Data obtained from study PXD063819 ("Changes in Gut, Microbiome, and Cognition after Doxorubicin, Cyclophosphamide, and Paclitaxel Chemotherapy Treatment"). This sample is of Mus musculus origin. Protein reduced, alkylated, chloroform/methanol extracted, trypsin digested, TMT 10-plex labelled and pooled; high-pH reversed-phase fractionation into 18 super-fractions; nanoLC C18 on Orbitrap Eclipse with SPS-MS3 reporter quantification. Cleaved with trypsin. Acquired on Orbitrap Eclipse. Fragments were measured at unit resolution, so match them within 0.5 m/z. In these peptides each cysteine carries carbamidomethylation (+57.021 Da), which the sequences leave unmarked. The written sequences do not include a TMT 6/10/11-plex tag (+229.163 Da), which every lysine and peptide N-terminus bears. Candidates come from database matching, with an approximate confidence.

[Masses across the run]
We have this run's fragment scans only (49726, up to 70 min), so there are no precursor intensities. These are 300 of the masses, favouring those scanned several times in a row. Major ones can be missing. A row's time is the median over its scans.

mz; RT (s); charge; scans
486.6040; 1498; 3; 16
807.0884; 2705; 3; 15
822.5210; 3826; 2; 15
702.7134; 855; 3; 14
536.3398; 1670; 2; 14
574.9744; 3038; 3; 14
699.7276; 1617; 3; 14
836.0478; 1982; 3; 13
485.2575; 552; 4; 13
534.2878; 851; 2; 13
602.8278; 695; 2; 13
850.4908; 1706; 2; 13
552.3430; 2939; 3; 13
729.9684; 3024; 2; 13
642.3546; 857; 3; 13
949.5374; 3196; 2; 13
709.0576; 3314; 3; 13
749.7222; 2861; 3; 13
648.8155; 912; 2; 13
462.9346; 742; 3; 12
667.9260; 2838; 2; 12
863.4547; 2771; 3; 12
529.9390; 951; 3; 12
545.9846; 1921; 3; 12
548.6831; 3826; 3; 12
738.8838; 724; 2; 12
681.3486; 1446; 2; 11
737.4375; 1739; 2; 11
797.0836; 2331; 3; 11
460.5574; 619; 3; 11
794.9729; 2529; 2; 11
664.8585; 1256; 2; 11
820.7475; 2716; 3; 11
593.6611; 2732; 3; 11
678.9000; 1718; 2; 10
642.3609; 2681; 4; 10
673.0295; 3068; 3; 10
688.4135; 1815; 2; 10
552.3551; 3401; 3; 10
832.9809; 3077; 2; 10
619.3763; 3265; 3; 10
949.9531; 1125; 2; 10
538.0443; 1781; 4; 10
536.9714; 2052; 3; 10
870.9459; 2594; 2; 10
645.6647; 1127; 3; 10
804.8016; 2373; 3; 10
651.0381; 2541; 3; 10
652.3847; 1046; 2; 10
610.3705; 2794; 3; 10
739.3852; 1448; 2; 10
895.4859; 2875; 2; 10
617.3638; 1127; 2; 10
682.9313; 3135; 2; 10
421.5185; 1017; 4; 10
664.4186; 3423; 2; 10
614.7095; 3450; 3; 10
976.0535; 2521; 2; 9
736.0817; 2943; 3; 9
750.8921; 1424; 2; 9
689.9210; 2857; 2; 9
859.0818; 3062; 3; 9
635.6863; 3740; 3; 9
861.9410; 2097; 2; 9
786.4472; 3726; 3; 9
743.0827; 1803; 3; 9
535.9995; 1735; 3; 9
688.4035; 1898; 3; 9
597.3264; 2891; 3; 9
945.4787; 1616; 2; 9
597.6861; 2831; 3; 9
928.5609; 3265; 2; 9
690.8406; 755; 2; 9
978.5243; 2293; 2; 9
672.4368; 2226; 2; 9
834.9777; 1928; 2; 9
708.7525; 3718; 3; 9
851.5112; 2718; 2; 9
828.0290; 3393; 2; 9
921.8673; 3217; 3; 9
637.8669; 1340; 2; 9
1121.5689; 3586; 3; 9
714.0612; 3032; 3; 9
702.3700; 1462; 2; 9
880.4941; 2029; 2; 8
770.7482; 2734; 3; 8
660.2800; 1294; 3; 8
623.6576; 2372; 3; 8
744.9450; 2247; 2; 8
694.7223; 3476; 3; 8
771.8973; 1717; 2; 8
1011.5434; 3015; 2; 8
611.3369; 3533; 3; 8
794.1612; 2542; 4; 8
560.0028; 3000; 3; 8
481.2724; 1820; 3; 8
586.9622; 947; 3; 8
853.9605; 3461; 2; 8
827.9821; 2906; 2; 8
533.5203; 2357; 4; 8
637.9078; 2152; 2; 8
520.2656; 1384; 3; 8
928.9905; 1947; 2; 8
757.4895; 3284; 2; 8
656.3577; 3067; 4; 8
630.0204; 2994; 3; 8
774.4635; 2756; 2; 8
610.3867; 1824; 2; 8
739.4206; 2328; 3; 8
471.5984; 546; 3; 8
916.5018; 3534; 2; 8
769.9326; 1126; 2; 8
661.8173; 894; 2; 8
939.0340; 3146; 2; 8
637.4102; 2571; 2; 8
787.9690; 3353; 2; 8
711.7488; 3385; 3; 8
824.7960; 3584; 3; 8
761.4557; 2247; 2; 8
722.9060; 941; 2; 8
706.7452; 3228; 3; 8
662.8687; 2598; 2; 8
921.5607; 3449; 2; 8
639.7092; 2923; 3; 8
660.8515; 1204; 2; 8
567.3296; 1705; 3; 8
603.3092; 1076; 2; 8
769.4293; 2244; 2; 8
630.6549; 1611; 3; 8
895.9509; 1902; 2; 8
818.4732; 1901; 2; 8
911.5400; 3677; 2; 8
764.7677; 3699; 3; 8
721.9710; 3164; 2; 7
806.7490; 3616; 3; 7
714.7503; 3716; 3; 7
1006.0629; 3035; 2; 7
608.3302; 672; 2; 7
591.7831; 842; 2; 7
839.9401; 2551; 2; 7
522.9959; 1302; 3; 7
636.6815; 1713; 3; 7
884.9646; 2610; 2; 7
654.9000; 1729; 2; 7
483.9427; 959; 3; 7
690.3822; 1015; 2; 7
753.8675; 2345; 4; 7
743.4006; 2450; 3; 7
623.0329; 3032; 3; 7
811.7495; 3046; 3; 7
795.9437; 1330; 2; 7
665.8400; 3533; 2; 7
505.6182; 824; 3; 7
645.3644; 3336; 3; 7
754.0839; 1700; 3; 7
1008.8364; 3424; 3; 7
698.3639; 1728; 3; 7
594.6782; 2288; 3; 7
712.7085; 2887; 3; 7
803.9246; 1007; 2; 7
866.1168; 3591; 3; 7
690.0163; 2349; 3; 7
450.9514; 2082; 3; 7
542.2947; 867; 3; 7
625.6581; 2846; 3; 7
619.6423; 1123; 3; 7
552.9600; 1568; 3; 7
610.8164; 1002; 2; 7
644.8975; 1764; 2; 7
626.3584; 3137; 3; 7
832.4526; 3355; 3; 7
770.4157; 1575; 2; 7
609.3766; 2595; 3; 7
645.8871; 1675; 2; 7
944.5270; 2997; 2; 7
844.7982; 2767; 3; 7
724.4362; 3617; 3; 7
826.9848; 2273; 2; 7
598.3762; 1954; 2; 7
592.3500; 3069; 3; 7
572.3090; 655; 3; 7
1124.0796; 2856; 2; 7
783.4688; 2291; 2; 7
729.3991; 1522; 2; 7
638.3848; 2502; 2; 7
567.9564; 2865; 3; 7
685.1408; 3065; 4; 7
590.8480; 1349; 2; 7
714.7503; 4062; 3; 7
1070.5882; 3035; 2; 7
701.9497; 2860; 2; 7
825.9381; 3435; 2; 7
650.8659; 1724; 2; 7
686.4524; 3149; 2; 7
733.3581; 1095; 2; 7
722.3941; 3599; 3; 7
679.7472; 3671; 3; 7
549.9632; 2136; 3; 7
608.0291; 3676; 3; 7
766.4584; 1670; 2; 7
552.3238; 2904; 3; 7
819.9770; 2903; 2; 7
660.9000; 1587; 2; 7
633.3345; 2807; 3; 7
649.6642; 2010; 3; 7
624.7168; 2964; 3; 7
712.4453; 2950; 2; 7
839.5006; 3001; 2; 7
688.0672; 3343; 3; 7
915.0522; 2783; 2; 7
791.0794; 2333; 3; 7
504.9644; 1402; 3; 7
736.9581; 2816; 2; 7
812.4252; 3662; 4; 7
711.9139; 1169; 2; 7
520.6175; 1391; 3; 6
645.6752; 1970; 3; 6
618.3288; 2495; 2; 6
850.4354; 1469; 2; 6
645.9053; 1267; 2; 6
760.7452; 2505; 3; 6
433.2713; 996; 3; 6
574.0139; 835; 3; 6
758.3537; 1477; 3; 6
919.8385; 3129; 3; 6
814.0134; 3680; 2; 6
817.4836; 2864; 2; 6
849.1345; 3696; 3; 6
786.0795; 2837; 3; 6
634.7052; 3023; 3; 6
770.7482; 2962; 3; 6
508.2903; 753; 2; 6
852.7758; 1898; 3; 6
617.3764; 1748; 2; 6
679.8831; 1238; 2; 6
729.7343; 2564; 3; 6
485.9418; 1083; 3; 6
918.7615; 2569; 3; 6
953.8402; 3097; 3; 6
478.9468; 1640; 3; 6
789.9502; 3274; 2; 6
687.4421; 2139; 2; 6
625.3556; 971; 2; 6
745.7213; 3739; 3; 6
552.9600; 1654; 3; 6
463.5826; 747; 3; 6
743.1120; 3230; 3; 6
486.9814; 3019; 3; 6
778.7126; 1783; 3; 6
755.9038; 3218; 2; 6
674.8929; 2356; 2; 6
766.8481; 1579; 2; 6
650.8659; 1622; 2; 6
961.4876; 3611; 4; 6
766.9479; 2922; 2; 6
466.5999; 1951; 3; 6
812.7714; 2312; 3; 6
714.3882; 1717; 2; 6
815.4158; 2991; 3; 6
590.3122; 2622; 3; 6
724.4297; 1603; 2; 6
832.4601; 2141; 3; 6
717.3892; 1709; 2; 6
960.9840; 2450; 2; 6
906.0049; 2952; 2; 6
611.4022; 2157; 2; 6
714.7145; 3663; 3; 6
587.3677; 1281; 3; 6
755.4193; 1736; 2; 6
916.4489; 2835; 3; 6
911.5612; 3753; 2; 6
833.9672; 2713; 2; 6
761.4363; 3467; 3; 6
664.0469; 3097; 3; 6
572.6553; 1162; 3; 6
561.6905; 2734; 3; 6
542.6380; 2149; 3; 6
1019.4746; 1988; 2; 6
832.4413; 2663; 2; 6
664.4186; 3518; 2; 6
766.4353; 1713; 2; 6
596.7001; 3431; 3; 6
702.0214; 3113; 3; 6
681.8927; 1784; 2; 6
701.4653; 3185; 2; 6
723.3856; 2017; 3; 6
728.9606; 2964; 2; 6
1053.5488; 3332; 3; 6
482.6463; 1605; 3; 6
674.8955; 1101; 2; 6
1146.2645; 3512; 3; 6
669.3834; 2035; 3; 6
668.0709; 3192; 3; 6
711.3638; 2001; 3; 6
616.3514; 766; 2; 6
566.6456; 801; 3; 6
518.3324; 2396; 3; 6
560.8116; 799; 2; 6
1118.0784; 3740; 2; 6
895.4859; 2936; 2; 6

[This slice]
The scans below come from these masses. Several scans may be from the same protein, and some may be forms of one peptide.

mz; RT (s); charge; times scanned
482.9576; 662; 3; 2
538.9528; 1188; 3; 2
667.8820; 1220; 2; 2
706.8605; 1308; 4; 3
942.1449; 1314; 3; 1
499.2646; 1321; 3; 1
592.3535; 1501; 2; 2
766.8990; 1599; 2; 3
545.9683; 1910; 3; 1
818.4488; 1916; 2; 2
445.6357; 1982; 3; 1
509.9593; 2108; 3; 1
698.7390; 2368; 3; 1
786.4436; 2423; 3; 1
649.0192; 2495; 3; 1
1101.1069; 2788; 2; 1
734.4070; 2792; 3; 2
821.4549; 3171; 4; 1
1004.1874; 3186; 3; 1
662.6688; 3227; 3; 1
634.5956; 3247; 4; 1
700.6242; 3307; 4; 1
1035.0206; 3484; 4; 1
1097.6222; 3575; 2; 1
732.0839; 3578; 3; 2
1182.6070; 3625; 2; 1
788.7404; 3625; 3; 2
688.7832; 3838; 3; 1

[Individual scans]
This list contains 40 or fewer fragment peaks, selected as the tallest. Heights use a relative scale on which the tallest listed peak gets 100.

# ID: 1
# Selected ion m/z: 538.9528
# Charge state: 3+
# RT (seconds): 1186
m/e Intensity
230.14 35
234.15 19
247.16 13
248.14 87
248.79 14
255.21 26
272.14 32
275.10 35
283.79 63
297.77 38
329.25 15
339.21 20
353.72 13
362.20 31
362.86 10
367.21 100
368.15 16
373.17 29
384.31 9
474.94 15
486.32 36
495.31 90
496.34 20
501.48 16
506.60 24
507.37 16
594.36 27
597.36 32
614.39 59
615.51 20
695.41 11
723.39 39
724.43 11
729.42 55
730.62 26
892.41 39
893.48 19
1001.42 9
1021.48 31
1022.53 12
Peptide matches:
#1 HQVEYDQLTPR (prob. 0.99)
From: Harmonin (Ush1c, Q9ES64)
Peak assignments:
248.14 → b2^2+
255.21 → y2-NH3
272.14 → y2
297.77 → b3^2+
339.21 → a1
362.20 → b4^2+
367.21 → b1
368.15 → b1 isotope
373.17 → y3
486.32 → y4
495.31 → b2
496.34 → b2 isotope
501.48 → b6^2+
594.36 → b3
614.39 → y5
615.51 → y5 isotope
695.41 → a4
723.39 → b4
724.43 → b4 isotope
729.42 → y6
730.62 → y6 isotope
892.41 → y7
893.48 → y7 isotope
1001.42 → b6
1021.48 → y8
1022.53 → y8 isotope

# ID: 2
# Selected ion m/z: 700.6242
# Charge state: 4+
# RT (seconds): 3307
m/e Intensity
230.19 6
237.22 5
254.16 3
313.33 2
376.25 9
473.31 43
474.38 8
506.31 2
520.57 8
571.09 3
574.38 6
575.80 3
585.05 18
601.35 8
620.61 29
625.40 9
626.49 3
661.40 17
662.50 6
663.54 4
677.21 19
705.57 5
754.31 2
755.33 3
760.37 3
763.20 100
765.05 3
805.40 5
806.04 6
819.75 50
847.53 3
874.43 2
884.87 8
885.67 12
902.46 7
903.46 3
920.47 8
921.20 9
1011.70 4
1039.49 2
Peptide matches:
#1 EGANPGFHEAIGDIMALSVSTPK (prob. 0.99)
From: Angiotensin-converting enzyme (Ace, P09470)
Peak assignments:
237.22 → y2^2+
376.25 → y1
473.31 → y2
474.38 → y2 isotope
520.57 → b8^2+
574.38 → y3
585.05 → b9^2+
601.35 → b4
620.61 → b10^2+
661.40 → y4
662.50 → y4 isotope
677.21 → b11^2+
705.57 → b12^2+
755.33 → b6
760.37 → y5
763.20 → b13^2+
819.75 → b14^2+
847.53 → y6
884.87 → b15^2+
902.46 → b7
903.46 → b7 isotope
920.47 → b16^2+
1039.49 → b8

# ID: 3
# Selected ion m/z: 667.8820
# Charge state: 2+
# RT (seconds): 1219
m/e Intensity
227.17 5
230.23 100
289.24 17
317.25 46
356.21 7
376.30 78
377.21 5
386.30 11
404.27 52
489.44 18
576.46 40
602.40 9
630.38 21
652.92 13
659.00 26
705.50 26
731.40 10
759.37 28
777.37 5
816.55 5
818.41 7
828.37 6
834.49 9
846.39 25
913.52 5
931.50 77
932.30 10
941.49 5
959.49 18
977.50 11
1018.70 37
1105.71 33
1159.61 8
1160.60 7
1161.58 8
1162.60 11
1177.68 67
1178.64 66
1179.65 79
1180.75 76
Peptide matches:
#1 SSPEESLK (prob. 0.99)
From: Harmonin (Ush1c, Q9ES64)
Peak assignments:
289.24 → a1
317.25 → b1
376.30 → y1 or a2
386.30 → b2-H2O
404.27 → b2
489.44 → y2
576.46 → y3
602.40 → a4
630.38 → b4
659.00 → p-H2O^2+
705.50 → y4
731.40 → a5
759.37 → b5
816.55 → y5-H2O
818.41 → a6
828.37 → b6-H2O
834.49 → y5
846.39 → b6
913.52 → y6-H2O
931.50 → y6
941.49 → b7-H2O
959.49 → b7
1018.70 → y7

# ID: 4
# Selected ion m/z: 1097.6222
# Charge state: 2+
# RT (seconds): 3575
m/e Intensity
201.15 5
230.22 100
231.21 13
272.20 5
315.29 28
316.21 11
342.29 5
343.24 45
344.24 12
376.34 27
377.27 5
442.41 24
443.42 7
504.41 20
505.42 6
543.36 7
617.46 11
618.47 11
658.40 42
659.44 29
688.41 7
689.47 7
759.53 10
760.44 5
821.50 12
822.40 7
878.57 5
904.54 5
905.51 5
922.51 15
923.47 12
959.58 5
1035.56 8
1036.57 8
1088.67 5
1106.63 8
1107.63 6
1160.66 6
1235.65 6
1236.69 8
Peptide matches:
#1 IVTDYTLAEAEAALQK (prob. 0.99)
From: Harmonin (Ush1c, Q9ES64)
Peak assignments:
315.29 → a1
343.24 → b1
376.34 → y1
377.27 → y1 isotope
442.41 → b2
443.42 → b2 isotope
504.41 → y2
505.42 → y2 isotope
543.36 → b3
617.46 → y3
658.40 → b4
688.41 → y4
759.53 → y5
760.44 → y5 isotope
821.50 → b5
822.40 → b5 isotope
904.54 → b6-H2O
922.51 → b6
959.58 → y7
1035.56 → b7
1106.63 → b8
1107.63 → b8 isotope
1235.65 → b9

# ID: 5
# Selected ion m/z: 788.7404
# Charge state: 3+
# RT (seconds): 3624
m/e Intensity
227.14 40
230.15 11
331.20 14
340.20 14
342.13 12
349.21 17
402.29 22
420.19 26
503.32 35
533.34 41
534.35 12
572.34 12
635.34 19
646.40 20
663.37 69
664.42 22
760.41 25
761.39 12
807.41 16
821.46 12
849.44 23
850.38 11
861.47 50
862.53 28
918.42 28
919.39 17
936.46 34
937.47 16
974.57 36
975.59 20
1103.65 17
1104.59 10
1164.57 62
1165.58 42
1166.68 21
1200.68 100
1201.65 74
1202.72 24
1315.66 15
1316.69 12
Peptide matches:
#1 TATCWSLDPELTNILASSR (prob. 0.99)
From: Angiotensin-converting enzyme (Ace, P09470)
Peak assignments:
331.20 → b1
349.21 → y3
402.29 → b2
420.19 → y4
503.32 → b3
533.34 → y5
534.35 → y5 isotope
635.34 → a4
646.40 → y6
663.37 → b4
664.42 → b4 isotope
760.41 → y7
761.39 → y7 isotope
821.46 → a5
849.44 → b5
850.38 → b5 isotope
861.47 → y8
862.53 → y8 isotope
918.42 → b6-H2O
919.39 → b6-H2O isotope
936.46 → b6
937.47 → b6 isotope
974.57 → y9
975.59 → y9 isotope
1103.65 → y10
1104.59 → y10 isotope
1164.57 → b8
1165.58 → b8 isotope
1200.68 → y11
1201.65 → y11 isotope
1315.66 → y12
1316.69 → y12 isotope

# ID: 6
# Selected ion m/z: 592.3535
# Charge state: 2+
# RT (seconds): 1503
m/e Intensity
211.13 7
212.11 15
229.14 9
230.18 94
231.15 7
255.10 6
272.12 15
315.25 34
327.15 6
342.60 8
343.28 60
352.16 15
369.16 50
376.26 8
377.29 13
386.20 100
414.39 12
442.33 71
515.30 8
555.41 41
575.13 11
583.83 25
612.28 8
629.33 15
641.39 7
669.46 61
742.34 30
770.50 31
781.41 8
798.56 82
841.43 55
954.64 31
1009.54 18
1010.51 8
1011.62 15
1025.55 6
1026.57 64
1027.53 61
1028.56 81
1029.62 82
Peptide matches:
#1 LVINEPNR (prob. 0.99)
From: Harmonin (Ush1c, Q9ES64)
Peak assignments:
272.12 → y2-NH3
315.25 → a1
343.28 → b1
369.16 → y3-NH3
386.20 → y3
414.39 → a2
442.33 → b2
515.30 → y4
555.41 → b3
612.28 → y5-NH3
629.33 → y5
641.39 → a4
669.46 → b4
742.34 → y6
781.41 → b5-NH3
798.56 → b5
841.43 → y7
1009.54 → b7
1010.51 → b7 isotope

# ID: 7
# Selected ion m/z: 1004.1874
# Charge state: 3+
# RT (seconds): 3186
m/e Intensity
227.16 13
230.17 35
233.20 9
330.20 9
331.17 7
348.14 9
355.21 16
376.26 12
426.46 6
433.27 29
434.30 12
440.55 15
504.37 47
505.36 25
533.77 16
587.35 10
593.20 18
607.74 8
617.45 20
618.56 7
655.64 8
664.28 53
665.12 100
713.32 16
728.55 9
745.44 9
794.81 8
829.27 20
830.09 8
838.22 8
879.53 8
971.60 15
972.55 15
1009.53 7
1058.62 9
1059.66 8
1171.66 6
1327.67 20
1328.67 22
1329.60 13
Peptide matches:
#1 KYEEGFDPYSMFSPEQIAGK (prob. 0.99)
From: Harmonin (Ush1c, Q9ES64)
Peak assignments:
376.26 → y1
433.27 → y2
440.55 → b3^2+
504.37 → y3
533.77 → b5^2+
587.35 → b1
617.45 → y4
618.56 → y4 isotope
664.28 → b7^2+
713.32 → b8^2+
745.44 → y5
838.22 → b10^2+
879.53 → b3
971.60 → y7
1058.62 → y8
1327.67 → b7

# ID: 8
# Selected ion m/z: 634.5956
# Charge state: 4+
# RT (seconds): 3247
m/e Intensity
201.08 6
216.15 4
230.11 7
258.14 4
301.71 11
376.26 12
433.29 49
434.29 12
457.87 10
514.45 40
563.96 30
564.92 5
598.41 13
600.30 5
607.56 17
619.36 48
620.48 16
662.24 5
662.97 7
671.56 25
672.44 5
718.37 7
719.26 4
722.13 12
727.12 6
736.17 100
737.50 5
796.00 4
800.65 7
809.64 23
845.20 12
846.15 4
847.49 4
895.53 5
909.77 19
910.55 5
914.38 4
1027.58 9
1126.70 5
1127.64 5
Peptide matches:
#1 RQEEAALVSQEFAEVWGK (prob. 0.99)
From: Angiotensin-converting enzyme (Ace, P09470)
Peak assignments:
376.26 → y1
433.29 → y2
434.29 → y2 isotope
457.87 → b6^2+
514.45 → b7^2+ or b2
563.96 → b8^2+
607.56 → b9^2+
619.36 → y3
620.48 → y3 isotope
671.56 → b10^2+
718.37 → y4
719.26 → y4 isotope
736.17 → b11^2+
809.64 → b12^2+
845.20 → b13^2+
847.49 → y5
909.77 → b14^2+
914.38 → b6
1027.58 → b7
1126.70 → b8
1127.64 → b8 isotope

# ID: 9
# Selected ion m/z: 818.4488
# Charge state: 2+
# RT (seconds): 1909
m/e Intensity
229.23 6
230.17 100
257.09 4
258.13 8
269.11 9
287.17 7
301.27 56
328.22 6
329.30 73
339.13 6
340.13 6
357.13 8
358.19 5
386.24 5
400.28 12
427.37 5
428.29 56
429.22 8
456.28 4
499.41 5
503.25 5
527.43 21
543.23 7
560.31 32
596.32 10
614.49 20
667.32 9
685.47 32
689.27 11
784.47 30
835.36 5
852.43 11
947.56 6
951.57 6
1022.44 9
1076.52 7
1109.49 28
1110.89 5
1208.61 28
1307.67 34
Peptide matches:
#1 VVVSAVYEGGAAER (prob. 0.99)
From: Harmonin (Ush1c, Q9ES64)
Peak assignments:
287.17 → y2-NH3
301.27 → a1
329.30 → b1
357.13 → y3-H2O
400.28 → a2
428.29 → b2
499.41 → a3
503.25 → y5
527.43 → b3
543.23 → y6-NH3
560.31 → y6
596.32 → b4-H2O
614.49 → b4
667.32 → b5-H2O
685.47 → b5
689.27 → y7
784.47 → b6
835.36 → y8-NH3
852.43 → y8
947.56 → b7
951.57 → y9
1022.44 → y10
1076.52 → b8
1109.49 → y11
1208.61 → y12
1307.67 → y13

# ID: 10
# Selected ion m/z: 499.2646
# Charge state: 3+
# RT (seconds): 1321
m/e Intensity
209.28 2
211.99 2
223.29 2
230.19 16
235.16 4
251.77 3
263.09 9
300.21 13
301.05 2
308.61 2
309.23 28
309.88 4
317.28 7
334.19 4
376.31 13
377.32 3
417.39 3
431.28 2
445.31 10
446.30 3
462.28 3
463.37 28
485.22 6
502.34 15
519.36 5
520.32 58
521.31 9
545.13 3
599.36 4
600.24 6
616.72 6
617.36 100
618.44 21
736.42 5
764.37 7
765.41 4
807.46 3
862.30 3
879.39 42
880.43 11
Peptide matches:
#1 SQGDFDPGSK (prob. 0.99)
From: Angiotensin-converting enzyme (Ace, P09470)
Peak assignments:
309.23 → y4^2+ or b4^2+
317.28 → b1
376.31 → y1
377.32 → y1 isotope
417.39 → a2
445.31 → b2
463.37 → y2
485.22 → b3-NH3
502.34 → b3
520.32 → y3
521.31 → y3 isotope
617.36 → b4 or y4
764.37 → b5
879.39 → b6
880.43 → b6 isotope

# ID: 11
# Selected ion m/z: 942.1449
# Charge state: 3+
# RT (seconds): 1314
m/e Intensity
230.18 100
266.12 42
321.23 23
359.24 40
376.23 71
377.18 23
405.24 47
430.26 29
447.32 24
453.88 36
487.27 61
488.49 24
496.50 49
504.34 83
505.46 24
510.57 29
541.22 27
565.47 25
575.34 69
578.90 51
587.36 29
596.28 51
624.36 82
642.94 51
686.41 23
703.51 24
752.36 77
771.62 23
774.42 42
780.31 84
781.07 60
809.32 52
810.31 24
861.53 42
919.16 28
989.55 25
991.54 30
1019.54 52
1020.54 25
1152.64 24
Peptide matches:
#1 EAGHQGPLHQCDIYQSAQAGAK (prob. 0.99)
From: Angiotensin-converting enzyme (Ace, P09470)
Peak assignments:
359.24 → b1
376.23 → y1
377.18 → y1 isotope
405.24 → b6^2+
430.26 → b2
447.32 → y2
453.88 → b7^2+
487.27 → b3
504.34 → y3
505.46 → y3 isotope
510.57 → b8^2+
575.34 → y4
578.90 → b9^2+
624.36 → b4
642.94 → b10^2+
686.41 → y5-NH3
703.51 → y5
752.36 → b5
774.42 → y6
780.31 → b12^2+ or y19^3+
809.32 → b6
810.31 → b6 isotope
861.53 → y7
989.55 → y8
1019.54 → b8
1020.54 → b8 isotope
1152.64 → y9

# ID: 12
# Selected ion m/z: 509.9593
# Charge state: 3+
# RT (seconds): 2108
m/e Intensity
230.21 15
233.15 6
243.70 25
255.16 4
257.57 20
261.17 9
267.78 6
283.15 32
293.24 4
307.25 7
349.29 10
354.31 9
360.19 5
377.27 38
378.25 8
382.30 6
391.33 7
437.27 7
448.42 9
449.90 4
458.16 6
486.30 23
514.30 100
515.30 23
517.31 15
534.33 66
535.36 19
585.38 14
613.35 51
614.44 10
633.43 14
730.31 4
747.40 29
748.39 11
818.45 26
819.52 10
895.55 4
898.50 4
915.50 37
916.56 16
Peptide matches:
#1 FHVPANVPYVR (prob. 0.99)
From: Angiotensin-converting enzyme (Ace, P09470)
Peak assignments:
257.57 → b2^2+
267.78 → y4^2+
307.25 → b3^2+
349.29 → a1
377.27 → b1
378.25 → b1 isotope
382.30 → b5-H2O^2+
391.33 → b5^2+
437.27 → y3
448.42 → b6^2+
458.16 → y8^2+
486.30 → a2
514.30 → b2
515.30 → b2 isotope
517.31 → y4-NH3
534.33 → y4
535.36 → y4 isotope
585.38 → a3
613.35 → b3
614.44 → b3 isotope
633.43 → y5
730.31 → y6-NH3
747.40 → y6
748.39 → y6 isotope
818.45 → y7
819.52 → y7 isotope
895.55 → b6
898.50 → y8-NH3
915.50 → y8
916.56 → y8 isotope

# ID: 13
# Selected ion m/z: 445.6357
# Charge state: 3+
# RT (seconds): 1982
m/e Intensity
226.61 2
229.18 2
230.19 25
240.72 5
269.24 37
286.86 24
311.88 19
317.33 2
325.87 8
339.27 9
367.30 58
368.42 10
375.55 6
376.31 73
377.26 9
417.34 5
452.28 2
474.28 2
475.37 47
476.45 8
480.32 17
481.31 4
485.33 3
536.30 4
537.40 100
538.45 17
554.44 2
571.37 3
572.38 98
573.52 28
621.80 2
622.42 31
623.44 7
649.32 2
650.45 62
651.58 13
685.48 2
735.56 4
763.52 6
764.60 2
Peptide matches:
#1 HIGLIPVK (prob. 0.99)
From: Harmonin (Ush1c, Q9ES64)
Peak assignments:
240.72 → b2^2+
269.24 → b3^2+
286.86 → y3^2+
325.87 → b4^2+
339.27 → a1
367.30 → b1
368.42 → b1 isotope
376.31 → y1
377.26 → y1 isotope
452.28 → a2
475.37 → y2
476.45 → y2 isotope
480.32 → b2 or b7^2+
537.40 → b3
538.45 → b3 isotope
554.44 → y3-H2O
572.38 → y3
573.52 → y3 isotope
650.45 → b4
651.58 → b4 isotope
685.48 → y4
763.52 → b5
764.60 → b5 isotope

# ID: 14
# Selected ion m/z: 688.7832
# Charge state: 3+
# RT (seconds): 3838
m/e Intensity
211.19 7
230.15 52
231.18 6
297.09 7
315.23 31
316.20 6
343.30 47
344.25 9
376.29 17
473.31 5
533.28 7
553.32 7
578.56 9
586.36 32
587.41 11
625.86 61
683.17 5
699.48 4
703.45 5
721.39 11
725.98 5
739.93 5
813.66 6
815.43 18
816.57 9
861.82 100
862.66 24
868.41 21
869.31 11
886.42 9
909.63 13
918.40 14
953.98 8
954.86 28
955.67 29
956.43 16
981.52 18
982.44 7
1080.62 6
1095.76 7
Peptide matches:
#1 LPLFDAIRPLIPLK (prob. 0.99)
From: Harmonin (Ush1c, Q9ES64)
Peak assignments:
315.23 → a1
343.30 → b1
376.29 → y1
533.28 → y7^2+
553.32 → b3
578.56 → b8^2+
586.36 → y3
587.41 → y3 isotope
625.86 → y9^2+
699.48 → y4
739.93 → b11^2+
815.43 → b5
816.57 → b5 isotope
861.82 → y13^2+
868.41 → b6-H2O
869.31 → b6-H2O isotope
886.42 → b6
909.63 → y6
981.52 → b7-H2O
982.44 → b7-H2O isotope

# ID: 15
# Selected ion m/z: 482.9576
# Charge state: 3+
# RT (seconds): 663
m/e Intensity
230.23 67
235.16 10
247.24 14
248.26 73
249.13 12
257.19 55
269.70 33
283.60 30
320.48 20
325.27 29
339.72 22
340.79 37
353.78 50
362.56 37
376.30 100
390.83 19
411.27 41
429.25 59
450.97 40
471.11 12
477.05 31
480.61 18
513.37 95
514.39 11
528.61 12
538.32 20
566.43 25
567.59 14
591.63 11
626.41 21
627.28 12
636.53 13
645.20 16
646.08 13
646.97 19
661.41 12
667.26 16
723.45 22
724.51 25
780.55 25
Peptide matches:
#1 AAGHTGPLHK (prob. 0.99)
From: Angiotensin-converting enzyme (Ace, P09470)
Peak assignments:
257.19 → y2^2+
283.60 → b4^2+
325.27 → b5-H2O^2+
362.56 → b6^2+ or y4^2+
376.30 → y1
390.83 → y5^2+
411.27 → b7^2+ or b3-H2O
429.25 → b3
477.05 → p-H2O^3+
513.37 → y2
514.39 → y2 isotope
538.32 → y8^2+ or a4
566.43 → b4
626.41 → y3
627.28 → y3 isotope
667.26 → b5
723.45 → y4
724.51 → b6
780.55 → y5

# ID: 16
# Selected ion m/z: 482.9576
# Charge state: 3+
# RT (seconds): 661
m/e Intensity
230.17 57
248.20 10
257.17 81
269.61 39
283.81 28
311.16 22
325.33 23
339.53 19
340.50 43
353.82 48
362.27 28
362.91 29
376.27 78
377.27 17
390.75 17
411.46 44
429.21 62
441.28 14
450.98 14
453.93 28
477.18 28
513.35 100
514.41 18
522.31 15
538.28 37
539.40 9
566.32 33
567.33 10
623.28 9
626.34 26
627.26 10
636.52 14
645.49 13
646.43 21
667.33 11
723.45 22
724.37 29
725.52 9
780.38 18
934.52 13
Same precursor as scan 15 and at about the same time. Recurring here: scan 15's b6, y1, y2, y2^2+, y3, y4, y5 and y5^2+.
Peptide matches:
#1 AAGHTGPLHK (prob. 0.99)
From: Angiotensin-converting enzyme (Ace, P09470)
Peak assignments:
257.17 → y2^2+
283.81 → b4^2+
325.33 → b5-H2O^2+
340.50 → y7^3+
362.27 → y4^2+
362.91 → b6^2+
376.27 → y1
377.27 → y1 isotope
390.75 → y5^2+
411.46 → b7^2+
429.21 → b3
441.28 → y6^2+
477.18 → p-H2O^3+
513.35 → y2
514.41 → y2 isotope
538.28 → y8^2+
566.32 → b4
567.33 → b4 isotope
626.34 → y3
627.26 → y3 isotope
667.33 → b5
723.45 → y4
724.37 → b6
725.52 → b6 isotope
780.38 → y5
934.52 → b8

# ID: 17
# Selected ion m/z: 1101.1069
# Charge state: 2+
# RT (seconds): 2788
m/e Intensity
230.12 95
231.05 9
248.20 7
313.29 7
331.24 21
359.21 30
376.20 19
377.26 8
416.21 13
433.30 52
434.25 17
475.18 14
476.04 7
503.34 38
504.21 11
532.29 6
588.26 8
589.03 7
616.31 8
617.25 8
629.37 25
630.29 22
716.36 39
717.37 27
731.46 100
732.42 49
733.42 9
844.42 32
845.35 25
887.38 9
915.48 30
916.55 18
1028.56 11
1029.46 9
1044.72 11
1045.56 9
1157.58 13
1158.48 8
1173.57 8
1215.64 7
Peptide matches:
#1 EGSLDLALEGGVDSPVGK (prob. 0.99)
From: Harmonin (Ush1c, Q9ES64)
Peak assignments:
331.24 → a1
359.21 → b1
376.20 → y1
416.21 → b2
433.30 → y2
434.25 → y2 isotope
475.18 → a3
503.34 → b3
504.21 → b3 isotope
532.29 → y3
588.26 → a4
616.31 → b4
629.37 → y4
716.36 → y5
731.46 → b5
732.42 → b5 isotope
844.42 → b6
887.38 → a7
915.48 → b7
916.55 → b7 isotope
1028.56 → b8
1029.46 → b8 isotope
1044.72 → y9
1045.56 → y9 isotope
1157.58 → b9
1158.48 → b9 isotope
1173.57 → y10

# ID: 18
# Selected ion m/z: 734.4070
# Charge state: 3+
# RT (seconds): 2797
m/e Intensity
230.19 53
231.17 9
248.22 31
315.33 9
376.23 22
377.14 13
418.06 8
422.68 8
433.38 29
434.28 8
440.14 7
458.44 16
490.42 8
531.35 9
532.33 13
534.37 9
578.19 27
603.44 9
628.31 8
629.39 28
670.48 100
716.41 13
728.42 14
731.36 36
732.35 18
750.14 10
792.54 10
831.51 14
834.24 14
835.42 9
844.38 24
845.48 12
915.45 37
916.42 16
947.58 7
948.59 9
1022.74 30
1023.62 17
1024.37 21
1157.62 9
The same neutral mass as scan 17, in a different charge state and at about the same time. The peaks in common include scan 17's b6, b7, b9, y1, y2, y3, y4 and y5.
Peptide matches:
#1 EGSLDLALEGGVDSPVGK (prob. 0.99)
From: Harmonin (Ush1c, Q9ES64)
Peak assignments:
315.33 → y4^2+
376.23 → y1
422.68 → b6^2+
433.38 → y2
434.28 → y2 isotope
458.44 → b7^2+
532.33 → y3
629.39 → y4
670.48 → y12-H2O^2+
716.41 → y5
728.42 → p-H2O^3+
731.36 → b5
732.35 → b5 isotope
831.51 → y6
844.38 → b6
845.48 → b6 isotope
915.45 → b7
916.42 → b7 isotope
1157.62 → b9

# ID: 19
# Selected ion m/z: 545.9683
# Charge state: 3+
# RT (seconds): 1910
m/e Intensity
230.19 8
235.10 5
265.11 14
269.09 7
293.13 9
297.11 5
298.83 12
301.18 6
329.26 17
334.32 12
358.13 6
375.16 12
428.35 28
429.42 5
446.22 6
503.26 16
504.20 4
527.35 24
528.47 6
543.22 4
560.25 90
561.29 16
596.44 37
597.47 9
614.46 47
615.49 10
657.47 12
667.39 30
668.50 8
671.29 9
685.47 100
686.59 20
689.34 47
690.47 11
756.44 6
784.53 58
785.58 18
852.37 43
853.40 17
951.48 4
Same neutral mass as scan 9, at another charge and at about the same time. Shared peaks include scan 9's b4, b5, b6, y5, y6, y7, y8 and y9.
Peptide matches:
#1 VVVSAVYEGGAAER (prob. 0.99)
From: Harmonin (Ush1c, Q9ES64)
Peak assignments:
301.18 → a1
329.26 → b1
358.13 → y3-NH3
375.16 → y3
428.35 → b2
429.42 → b2 isotope
446.22 → y4
503.26 → y5
504.20 → y5 isotope
527.35 → b3
528.47 → b3 isotope
543.22 → y6-NH3
560.25 → y6
561.29 → y6 isotope
614.46 → b4
615.49 → b4 isotope
657.47 → a5
671.29 → y7-H2O
685.47 → b5
686.59 → b5 isotope
689.34 → y7
690.47 → y7 isotope
756.44 → a6
784.53 → b6
785.58 → b6 isotope
852.37 → y8
853.40 → y8 isotope
951.48 → y9

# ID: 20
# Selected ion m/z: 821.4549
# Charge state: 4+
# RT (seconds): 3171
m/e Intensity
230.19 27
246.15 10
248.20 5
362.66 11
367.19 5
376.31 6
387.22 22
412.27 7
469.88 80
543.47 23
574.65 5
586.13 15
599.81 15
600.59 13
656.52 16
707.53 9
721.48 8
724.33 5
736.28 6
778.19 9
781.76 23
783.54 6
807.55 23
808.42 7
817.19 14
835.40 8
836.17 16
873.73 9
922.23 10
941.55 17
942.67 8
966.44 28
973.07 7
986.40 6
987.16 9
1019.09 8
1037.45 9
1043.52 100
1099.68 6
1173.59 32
Peptide matches:
#1 HKVDFLIENDAEKDYLYDVLR (prob. 0.99)
From: Harmonin (Ush1c, Q9ES64)
Peak assignments:
362.66 → b2^2+
367.19 → b1
387.22 → y3
412.27 → b3^2+
469.88 → b4^2+
543.47 → b5^2+
599.81 → b6^2+
656.52 → b7^2+
707.53 → y9^2+ or b2-NH3
724.33 → b2
778.19 → b9^2+ or y6
781.76 → b14^3+
807.55 → y11^2+
817.19 → p-H2O^4+
835.40 → b10^2+
873.73 → b16^3+
922.23 → y13^2+
941.55 → y7
942.67 → y7 isotope
966.44 → b18^3+
973.07 → y20^3+
986.40 → y14^2+
1043.52 → y15^2+
1099.68 → y16^2+
1173.59 → y17^2+

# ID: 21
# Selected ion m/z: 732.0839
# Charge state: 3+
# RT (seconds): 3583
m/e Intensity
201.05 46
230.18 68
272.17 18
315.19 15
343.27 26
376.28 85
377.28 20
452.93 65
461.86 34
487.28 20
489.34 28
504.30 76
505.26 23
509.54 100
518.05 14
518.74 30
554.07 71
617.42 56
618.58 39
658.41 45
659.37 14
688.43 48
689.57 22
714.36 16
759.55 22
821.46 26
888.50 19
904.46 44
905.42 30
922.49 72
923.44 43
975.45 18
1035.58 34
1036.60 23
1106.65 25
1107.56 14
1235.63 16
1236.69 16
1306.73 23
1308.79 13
The same neutral mass as scan 4, in a different charge state and at about the same time. Recurring here: that scan's b7, b8, b9, y1, y2, y3, y4 and y5.
Peptide matches:
#1 IVTDYTLAEAEAALQK (prob. 0.99)
From: Harmonin (Ush1c, Q9ES64)
Peak assignments:
272.17 → b3^2+
315.19 → a1
343.27 → b1
376.28 → y1
377.28 → y1 isotope
461.86 → b6^2+
487.28 → y2-NH3
504.30 → y2
505.26 → y2 isotope
554.07 → b8^2+
617.42 → y3
658.41 → b4
659.37 → b4 isotope
688.43 → y4
689.57 → y4 isotope
759.55 → y5
821.46 → b5
888.50 → y6
904.46 → b6-H2O
905.42 → b6-H2O isotope
922.49 → b6
923.44 → b6 isotope
1035.58 → b7
1036.60 → b7 isotope
1106.65 → b8
1107.56 → b8 isotope
1235.63 → b9
1306.73 → b10

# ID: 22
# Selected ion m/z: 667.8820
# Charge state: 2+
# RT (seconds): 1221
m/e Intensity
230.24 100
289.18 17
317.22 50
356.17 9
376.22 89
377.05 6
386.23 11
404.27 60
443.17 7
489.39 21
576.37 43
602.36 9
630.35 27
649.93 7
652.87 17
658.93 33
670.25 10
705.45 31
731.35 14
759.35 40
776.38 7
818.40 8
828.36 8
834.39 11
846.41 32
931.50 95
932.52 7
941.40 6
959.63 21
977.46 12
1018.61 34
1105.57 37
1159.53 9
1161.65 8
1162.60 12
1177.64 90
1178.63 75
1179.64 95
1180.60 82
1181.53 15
Same precursor as scan 3 and at about the same time. Recurring here: that scan's b6, b7, y2, y3, y4, y5, y6 and y7.
Peptide matches:
#1 SSPEESLK (prob. 0.99)
From: Harmonin (Ush1c, Q9ES64)
Peak assignments:
289.18 → a1
317.22 → b1
376.22 → a2 or y1
386.23 → b2-H2O
404.27 → b2
489.39 → y2
576.37 → y3
602.36 → a4
630.35 → b4
658.93 → p-H2O^2+
705.45 → y4
731.35 → a5
759.35 → b5
818.40 → a6
828.36 → b6-H2O
834.39 → y5
846.41 → b6
931.50 → y6
932.52 → y6 isotope
941.40 → b7-H2O
959.63 → b7
1018.61 → y7

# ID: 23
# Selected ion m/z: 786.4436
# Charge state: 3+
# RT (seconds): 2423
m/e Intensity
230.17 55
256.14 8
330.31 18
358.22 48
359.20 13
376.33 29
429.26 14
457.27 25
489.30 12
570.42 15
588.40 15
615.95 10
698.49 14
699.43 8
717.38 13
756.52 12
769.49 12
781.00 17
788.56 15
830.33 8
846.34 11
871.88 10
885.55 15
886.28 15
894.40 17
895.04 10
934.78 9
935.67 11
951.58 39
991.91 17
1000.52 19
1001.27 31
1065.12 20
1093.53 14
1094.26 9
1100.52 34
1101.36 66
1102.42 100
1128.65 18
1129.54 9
Peptide matches:
#1 QVLQAGCSRPWQEVLK (prob. 0.99)
From: Angiotensin-converting enzyme (Ace, P09470)
Peak assignments:
330.31 → a1
358.22 → b1
376.33 → y1
429.26 → a2 or y8^3+
457.27 → b2
489.30 → y2
570.42 → b3
588.40 → y3
698.49 → b4
717.38 → y4
769.49 → b5
830.33 → y12^2+
885.55 → b13^2+ or y13-H2O^2+
894.40 → y13^2+
1000.52 → y15^2+
1128.65 → y7
1129.54 → y7 isotope

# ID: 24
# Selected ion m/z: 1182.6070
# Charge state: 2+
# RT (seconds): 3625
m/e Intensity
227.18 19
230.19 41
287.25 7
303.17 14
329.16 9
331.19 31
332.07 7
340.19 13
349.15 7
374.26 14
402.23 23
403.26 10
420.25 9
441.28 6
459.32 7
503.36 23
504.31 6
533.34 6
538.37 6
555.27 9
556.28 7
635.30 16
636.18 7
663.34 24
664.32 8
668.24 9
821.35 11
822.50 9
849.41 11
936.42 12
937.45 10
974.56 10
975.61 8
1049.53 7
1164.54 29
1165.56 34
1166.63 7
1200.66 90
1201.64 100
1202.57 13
The same neutral mass as scan 5, at another charge and at about the same time. The peaks in common include that scan's b5, b6, b8, y3, y4, y5, y9 and y11.
Peptide matches:
#1 TATCWSLDPELTNILASSR (prob. 0.99)
From: Angiotensin-converting enzyme (Ace, P09470)
Peak assignments:
303.17 → a1
331.19 → b1
349.15 → y3
374.26 → a2
402.23 → b2
420.25 → y4
503.36 → b3
504.31 → b3 isotope
533.34 → y5
635.30 → a4
663.34 → b4
664.32 → b4 isotope
821.35 → a5
849.41 → b5
936.42 → b6
974.56 → y9
1049.53 → b7
1164.54 → b8
1200.66 → y11

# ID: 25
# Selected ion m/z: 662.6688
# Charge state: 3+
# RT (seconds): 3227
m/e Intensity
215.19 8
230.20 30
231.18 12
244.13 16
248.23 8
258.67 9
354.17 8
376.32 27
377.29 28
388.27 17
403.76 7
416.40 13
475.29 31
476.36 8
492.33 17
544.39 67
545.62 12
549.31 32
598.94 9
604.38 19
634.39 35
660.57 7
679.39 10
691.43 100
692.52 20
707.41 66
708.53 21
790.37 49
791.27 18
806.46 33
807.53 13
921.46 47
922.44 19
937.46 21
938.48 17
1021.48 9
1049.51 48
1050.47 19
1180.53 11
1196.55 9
Peptide matches:
#1 WQYVDQFVSESGGVR (prob. 0.99)
From: Harmonin (Ush1c, Q9ES64)
Peak assignments:
354.17 → b3^2+
388.27 → y4
403.76 → b4^2+
416.40 → b1
475.29 → y5
476.36 → y5 isotope
544.39 → b2
598.94 → b7^2+
604.38 → y6
679.39 → a3
691.43 → y7
692.52 → y7 isotope
707.41 → b3
708.53 → b3 isotope
790.37 → y8
791.27 → y8 isotope
806.46 → b4
807.53 → b4 isotope
921.46 → b5
922.44 → b5 isotope
937.46 → y9
1049.51 → b6
1050.47 → b6 isotope
1180.53 → y11
1196.55 → b7

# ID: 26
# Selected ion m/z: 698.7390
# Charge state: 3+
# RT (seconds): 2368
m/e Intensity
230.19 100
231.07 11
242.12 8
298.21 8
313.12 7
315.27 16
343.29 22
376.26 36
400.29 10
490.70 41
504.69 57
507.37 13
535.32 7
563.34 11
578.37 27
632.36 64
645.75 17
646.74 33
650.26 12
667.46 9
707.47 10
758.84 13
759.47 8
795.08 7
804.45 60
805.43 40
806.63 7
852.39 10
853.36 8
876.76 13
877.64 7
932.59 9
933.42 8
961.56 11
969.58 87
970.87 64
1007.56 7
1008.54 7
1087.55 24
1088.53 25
Peptide matches:
#1 LGYSKPWPEAMK (prob. 0.99)
From: Angiotensin-converting enzyme (Ace, P09470)
Peak assignments:
315.27 → a1
343.29 → b1
376.26 → y1
400.29 → b2
504.69 → b5^2+
507.37 → y2
563.34 → b3
578.37 → y3
632.36 → b4-H2O
645.75 → b7^2+
650.26 → b4
707.47 → y4
758.84 → b9^2+
804.45 → y5
805.43 → y5 isotope
876.76 → y11^2+
1007.56 → b5
1087.55 → y7

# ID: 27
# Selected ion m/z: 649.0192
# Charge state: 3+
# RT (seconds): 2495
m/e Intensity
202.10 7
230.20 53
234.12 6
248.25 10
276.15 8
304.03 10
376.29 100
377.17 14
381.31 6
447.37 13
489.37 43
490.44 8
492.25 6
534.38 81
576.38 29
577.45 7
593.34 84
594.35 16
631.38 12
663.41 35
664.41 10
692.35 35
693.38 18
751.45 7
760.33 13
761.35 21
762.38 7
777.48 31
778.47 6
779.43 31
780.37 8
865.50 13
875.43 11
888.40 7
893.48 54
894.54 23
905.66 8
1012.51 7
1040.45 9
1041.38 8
Peptide matches:
#1 TFDVSNFQNSSIK (prob. 0.99)
From: Angiotensin-converting enzyme (Ace, P09470)
Peak assignments:
376.29 → y1
377.17 → y1 isotope
447.37 → b6^2+
489.37 → y2
490.44 → y2 isotope
576.38 → y3
577.45 → y3 isotope
593.34 → b3
594.35 → b3 isotope
663.41 → y4
692.35 → b4
693.38 → b4 isotope
751.45 → a5
761.35 → b5-H2O
762.38 → b5-H2O isotope
777.48 → y5
778.47 → y5 isotope
779.43 → b5
780.37 → b5 isotope
865.50 → a6
875.43 → b6-H2O
893.48 → b6
894.54 → b6 isotope
905.66 → y6
1012.51 → a7
1040.45 → b7

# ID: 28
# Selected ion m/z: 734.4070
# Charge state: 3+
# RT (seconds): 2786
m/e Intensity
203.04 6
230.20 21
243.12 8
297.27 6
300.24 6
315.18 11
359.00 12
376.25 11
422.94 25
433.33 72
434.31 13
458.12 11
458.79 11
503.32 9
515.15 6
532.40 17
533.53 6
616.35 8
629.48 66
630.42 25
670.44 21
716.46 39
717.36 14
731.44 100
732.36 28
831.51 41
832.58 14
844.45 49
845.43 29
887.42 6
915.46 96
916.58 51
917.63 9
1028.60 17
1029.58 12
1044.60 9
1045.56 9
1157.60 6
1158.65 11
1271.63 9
Same precursor as scan 18 and at about the same time. Shared peaks include that scan's b9, y1, y2, y3, y4, y4^2+, y5 and y6.
Peptide matches:
#1 EGSLDLALEGGVDSPVGK (prob. 0.99)
From: Harmonin (Ush1c, Q9ES64)
Peak assignments:
315.18 → y4^2+
359.00 → y5^2+
376.25 → y1
422.94 → b6^2+
433.33 → y2
434.31 → y2 isotope
503.32 → b3
532.40 → y3
533.53 → y3 isotope
616.35 → b4
629.48 → y4
630.42 → y4 isotope
670.44 → y12-H2O^2+
716.46 → y5
717.36 → y5 isotope
731.44 → b5
732.36 → b5 isotope
831.51 → y6
832.58 → y6 isotope
844.45 → b6
845.43 → b6 isotope
915.46 → b7
916.58 → b7 isotope
1028.60 → b8
1029.58 → b8 isotope
1044.60 → y9
1157.60 → b9
1271.63 → b11

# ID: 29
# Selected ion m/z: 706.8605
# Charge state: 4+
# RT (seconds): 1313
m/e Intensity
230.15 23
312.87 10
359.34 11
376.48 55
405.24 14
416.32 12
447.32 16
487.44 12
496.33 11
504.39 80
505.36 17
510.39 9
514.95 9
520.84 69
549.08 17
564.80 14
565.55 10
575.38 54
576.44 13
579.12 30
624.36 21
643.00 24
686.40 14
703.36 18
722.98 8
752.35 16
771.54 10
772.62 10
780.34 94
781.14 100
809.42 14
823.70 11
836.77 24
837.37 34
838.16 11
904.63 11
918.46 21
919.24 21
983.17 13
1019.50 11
The same neutral mass as scan 11, in a different charge state and at about the same time. Recurring here: scan 11's b6^2+, b8, b8^2+, b10^2+, y2, y3, y4 and y5.
Peptide matches:
#1 EAGHQGPLHQCDIYQSAQAGAK (prob. 0.99)
From: Angiotensin-converting enzyme (Ace, P09470)
Peak assignments:
312.87 → b4^2+
359.34 → b1 or y1-NH3
376.48 → y1 or b5^2+
405.24 → b6^2+
447.32 → y2
504.39 → y3
505.36 → y3 isotope
510.39 → b8^2+
520.84 → b12^3+
575.38 → y4
576.44 → y4 isotope
624.36 → b4
643.00 → b10^2+
686.40 → y5-NH3
703.36 → y5
722.98 → b11^2+
752.35 → b5
780.34 → b12^2+ or y19^3+
809.42 → b6
837.37 → b13^2+
918.46 → b14^2+
1019.50 → b8

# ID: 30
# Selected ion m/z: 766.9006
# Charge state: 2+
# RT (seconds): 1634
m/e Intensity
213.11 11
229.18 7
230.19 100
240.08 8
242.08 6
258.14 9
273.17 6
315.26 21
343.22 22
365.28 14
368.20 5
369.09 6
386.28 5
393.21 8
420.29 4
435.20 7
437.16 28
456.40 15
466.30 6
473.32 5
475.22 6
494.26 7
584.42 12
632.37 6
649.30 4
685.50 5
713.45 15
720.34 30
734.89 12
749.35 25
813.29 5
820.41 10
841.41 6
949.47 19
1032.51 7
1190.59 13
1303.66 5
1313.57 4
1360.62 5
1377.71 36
Peptide matches:
#1 ILQEQQEMER (prob. 0.99)
From: Harmonin (Ush1c, Q9ES64)
Peak assignments:
315.26 → a1
343.22 → b1
435.20 → y3
456.40 → b2
466.30 → y7-H2O^2+
475.22 → y7^2+
584.42 → b3
685.50 → a4
713.45 → b4
820.41 → y6
841.41 → b5
949.47 → y7
1190.59 → y9

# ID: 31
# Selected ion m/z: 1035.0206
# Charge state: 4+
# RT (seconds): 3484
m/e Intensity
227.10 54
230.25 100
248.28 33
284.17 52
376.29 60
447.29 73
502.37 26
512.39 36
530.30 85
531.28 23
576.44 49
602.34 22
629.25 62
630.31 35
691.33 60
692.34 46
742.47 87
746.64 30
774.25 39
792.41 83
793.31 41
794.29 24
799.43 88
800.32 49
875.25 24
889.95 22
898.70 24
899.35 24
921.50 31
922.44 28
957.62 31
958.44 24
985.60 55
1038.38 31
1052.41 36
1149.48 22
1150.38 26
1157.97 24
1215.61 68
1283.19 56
Peptide matches:
#1 NGEVLGWPENQWRPPLPDNYPEGIDLETDEAK (prob. 0.99)
From: Angiotensin-converting enzyme (Ace, P09470)
Peak assignments:
376.29 → y1
447.29 → y2
502.37 → a3
530.30 → b3
531.28 → b3 isotope
576.44 → y3
629.25 → b4
691.33 → y4
742.47 → b5
792.41 → y5
793.31 → y5 isotope
799.43 → b6
800.32 → b6 isotope
898.70 → b13^2+
921.50 → y6
985.60 → b7
1052.41 → b16^2+
1157.97 → b18^2+
1215.61 → b19^2+

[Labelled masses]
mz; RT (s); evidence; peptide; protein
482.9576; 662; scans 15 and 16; AAGHTGPLHK; Ace
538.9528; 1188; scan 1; HQVEYDQLTPR; Ush1c
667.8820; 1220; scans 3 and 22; SSPEESLK; Ush1c
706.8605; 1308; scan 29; EAGHQGPLHQCDIYQSAQAGAK; Ace
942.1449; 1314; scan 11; EAGHQGPLHQCDIYQSAQAGAK; Ace
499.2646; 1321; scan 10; SQGDFDPGSK; Ace
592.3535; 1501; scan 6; LVINEPNR; Ush1c
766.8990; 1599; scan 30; ILQEQQEMER; Ush1c
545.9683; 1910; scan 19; VVVSAVYEGGAAER; Ush1c
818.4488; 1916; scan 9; VVVSAVYEGGAAER; Ush1c
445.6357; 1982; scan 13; HIGLIPVK; Ush1c
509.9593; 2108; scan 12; FHVPANVPYVR; Ace
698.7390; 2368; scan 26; LGYSKPWPEAMK; Ace
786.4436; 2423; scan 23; QVLQAGCSRPWQEVLK; Ace
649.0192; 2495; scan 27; TFDVSNFQNSSIK; Ace
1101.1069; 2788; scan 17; EGSLDLALEGGVDSPVGK; Ush1c
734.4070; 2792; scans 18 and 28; EGSLDLALEGGVDSPVGK; Ush1c
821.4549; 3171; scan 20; HKVDFLIENDAEKDYLYDVLR; Ush1c
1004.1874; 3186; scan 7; KYEEGFDPYSMFSPEQIAGK; Ush1c
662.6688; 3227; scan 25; WQYVDQFVSESGGVR; Ush1c
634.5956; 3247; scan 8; RQEEAALVSQEFAEVWGK; Ace
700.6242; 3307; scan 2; EGANPGFHEAIGDIMALSVSTPK; Ace
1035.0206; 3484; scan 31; NGEVLGWPENQWRPPLPDNYPEGIDLETDEAK; Ace
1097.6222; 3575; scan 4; IVTDYTLAEAEAALQK; Ush1c
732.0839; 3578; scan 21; IVTDYTLAEAEAALQK; Ush1c
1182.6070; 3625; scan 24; TATCWSLDPELTNILASSR; Ace
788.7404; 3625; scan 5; TATCWSLDPELTNILASSR; Ace
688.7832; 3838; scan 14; LPLFDAIRPLIPLK; Ush1c

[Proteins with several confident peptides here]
- Scans 1, 3, 4, 6, 7, 9, 13, 14, 17, 18, 19, 20, 21, 22, 25, 28 and 30: 12 peptides of Harmonin (Ush1c, Q9ES64). These scans cover residues 11-31, 48-80, 166-196, 330-339, 732-751, 761-792 and 809-824 of its 910 residues.
- Scans 2, 5, 8, 10, 11, 12, 15, 16, 23, 24, 26, 27, 29 and 31: 11 peptides of Angiotensin-converting enzyme (Ace, P09470). These scans cover residues 87-104, 167-185, 552-573, 576-591, 622-653, 711-723, 1013-1035, 1112-1132, 1150-1159 and 1178-1189 of its 1312 residues.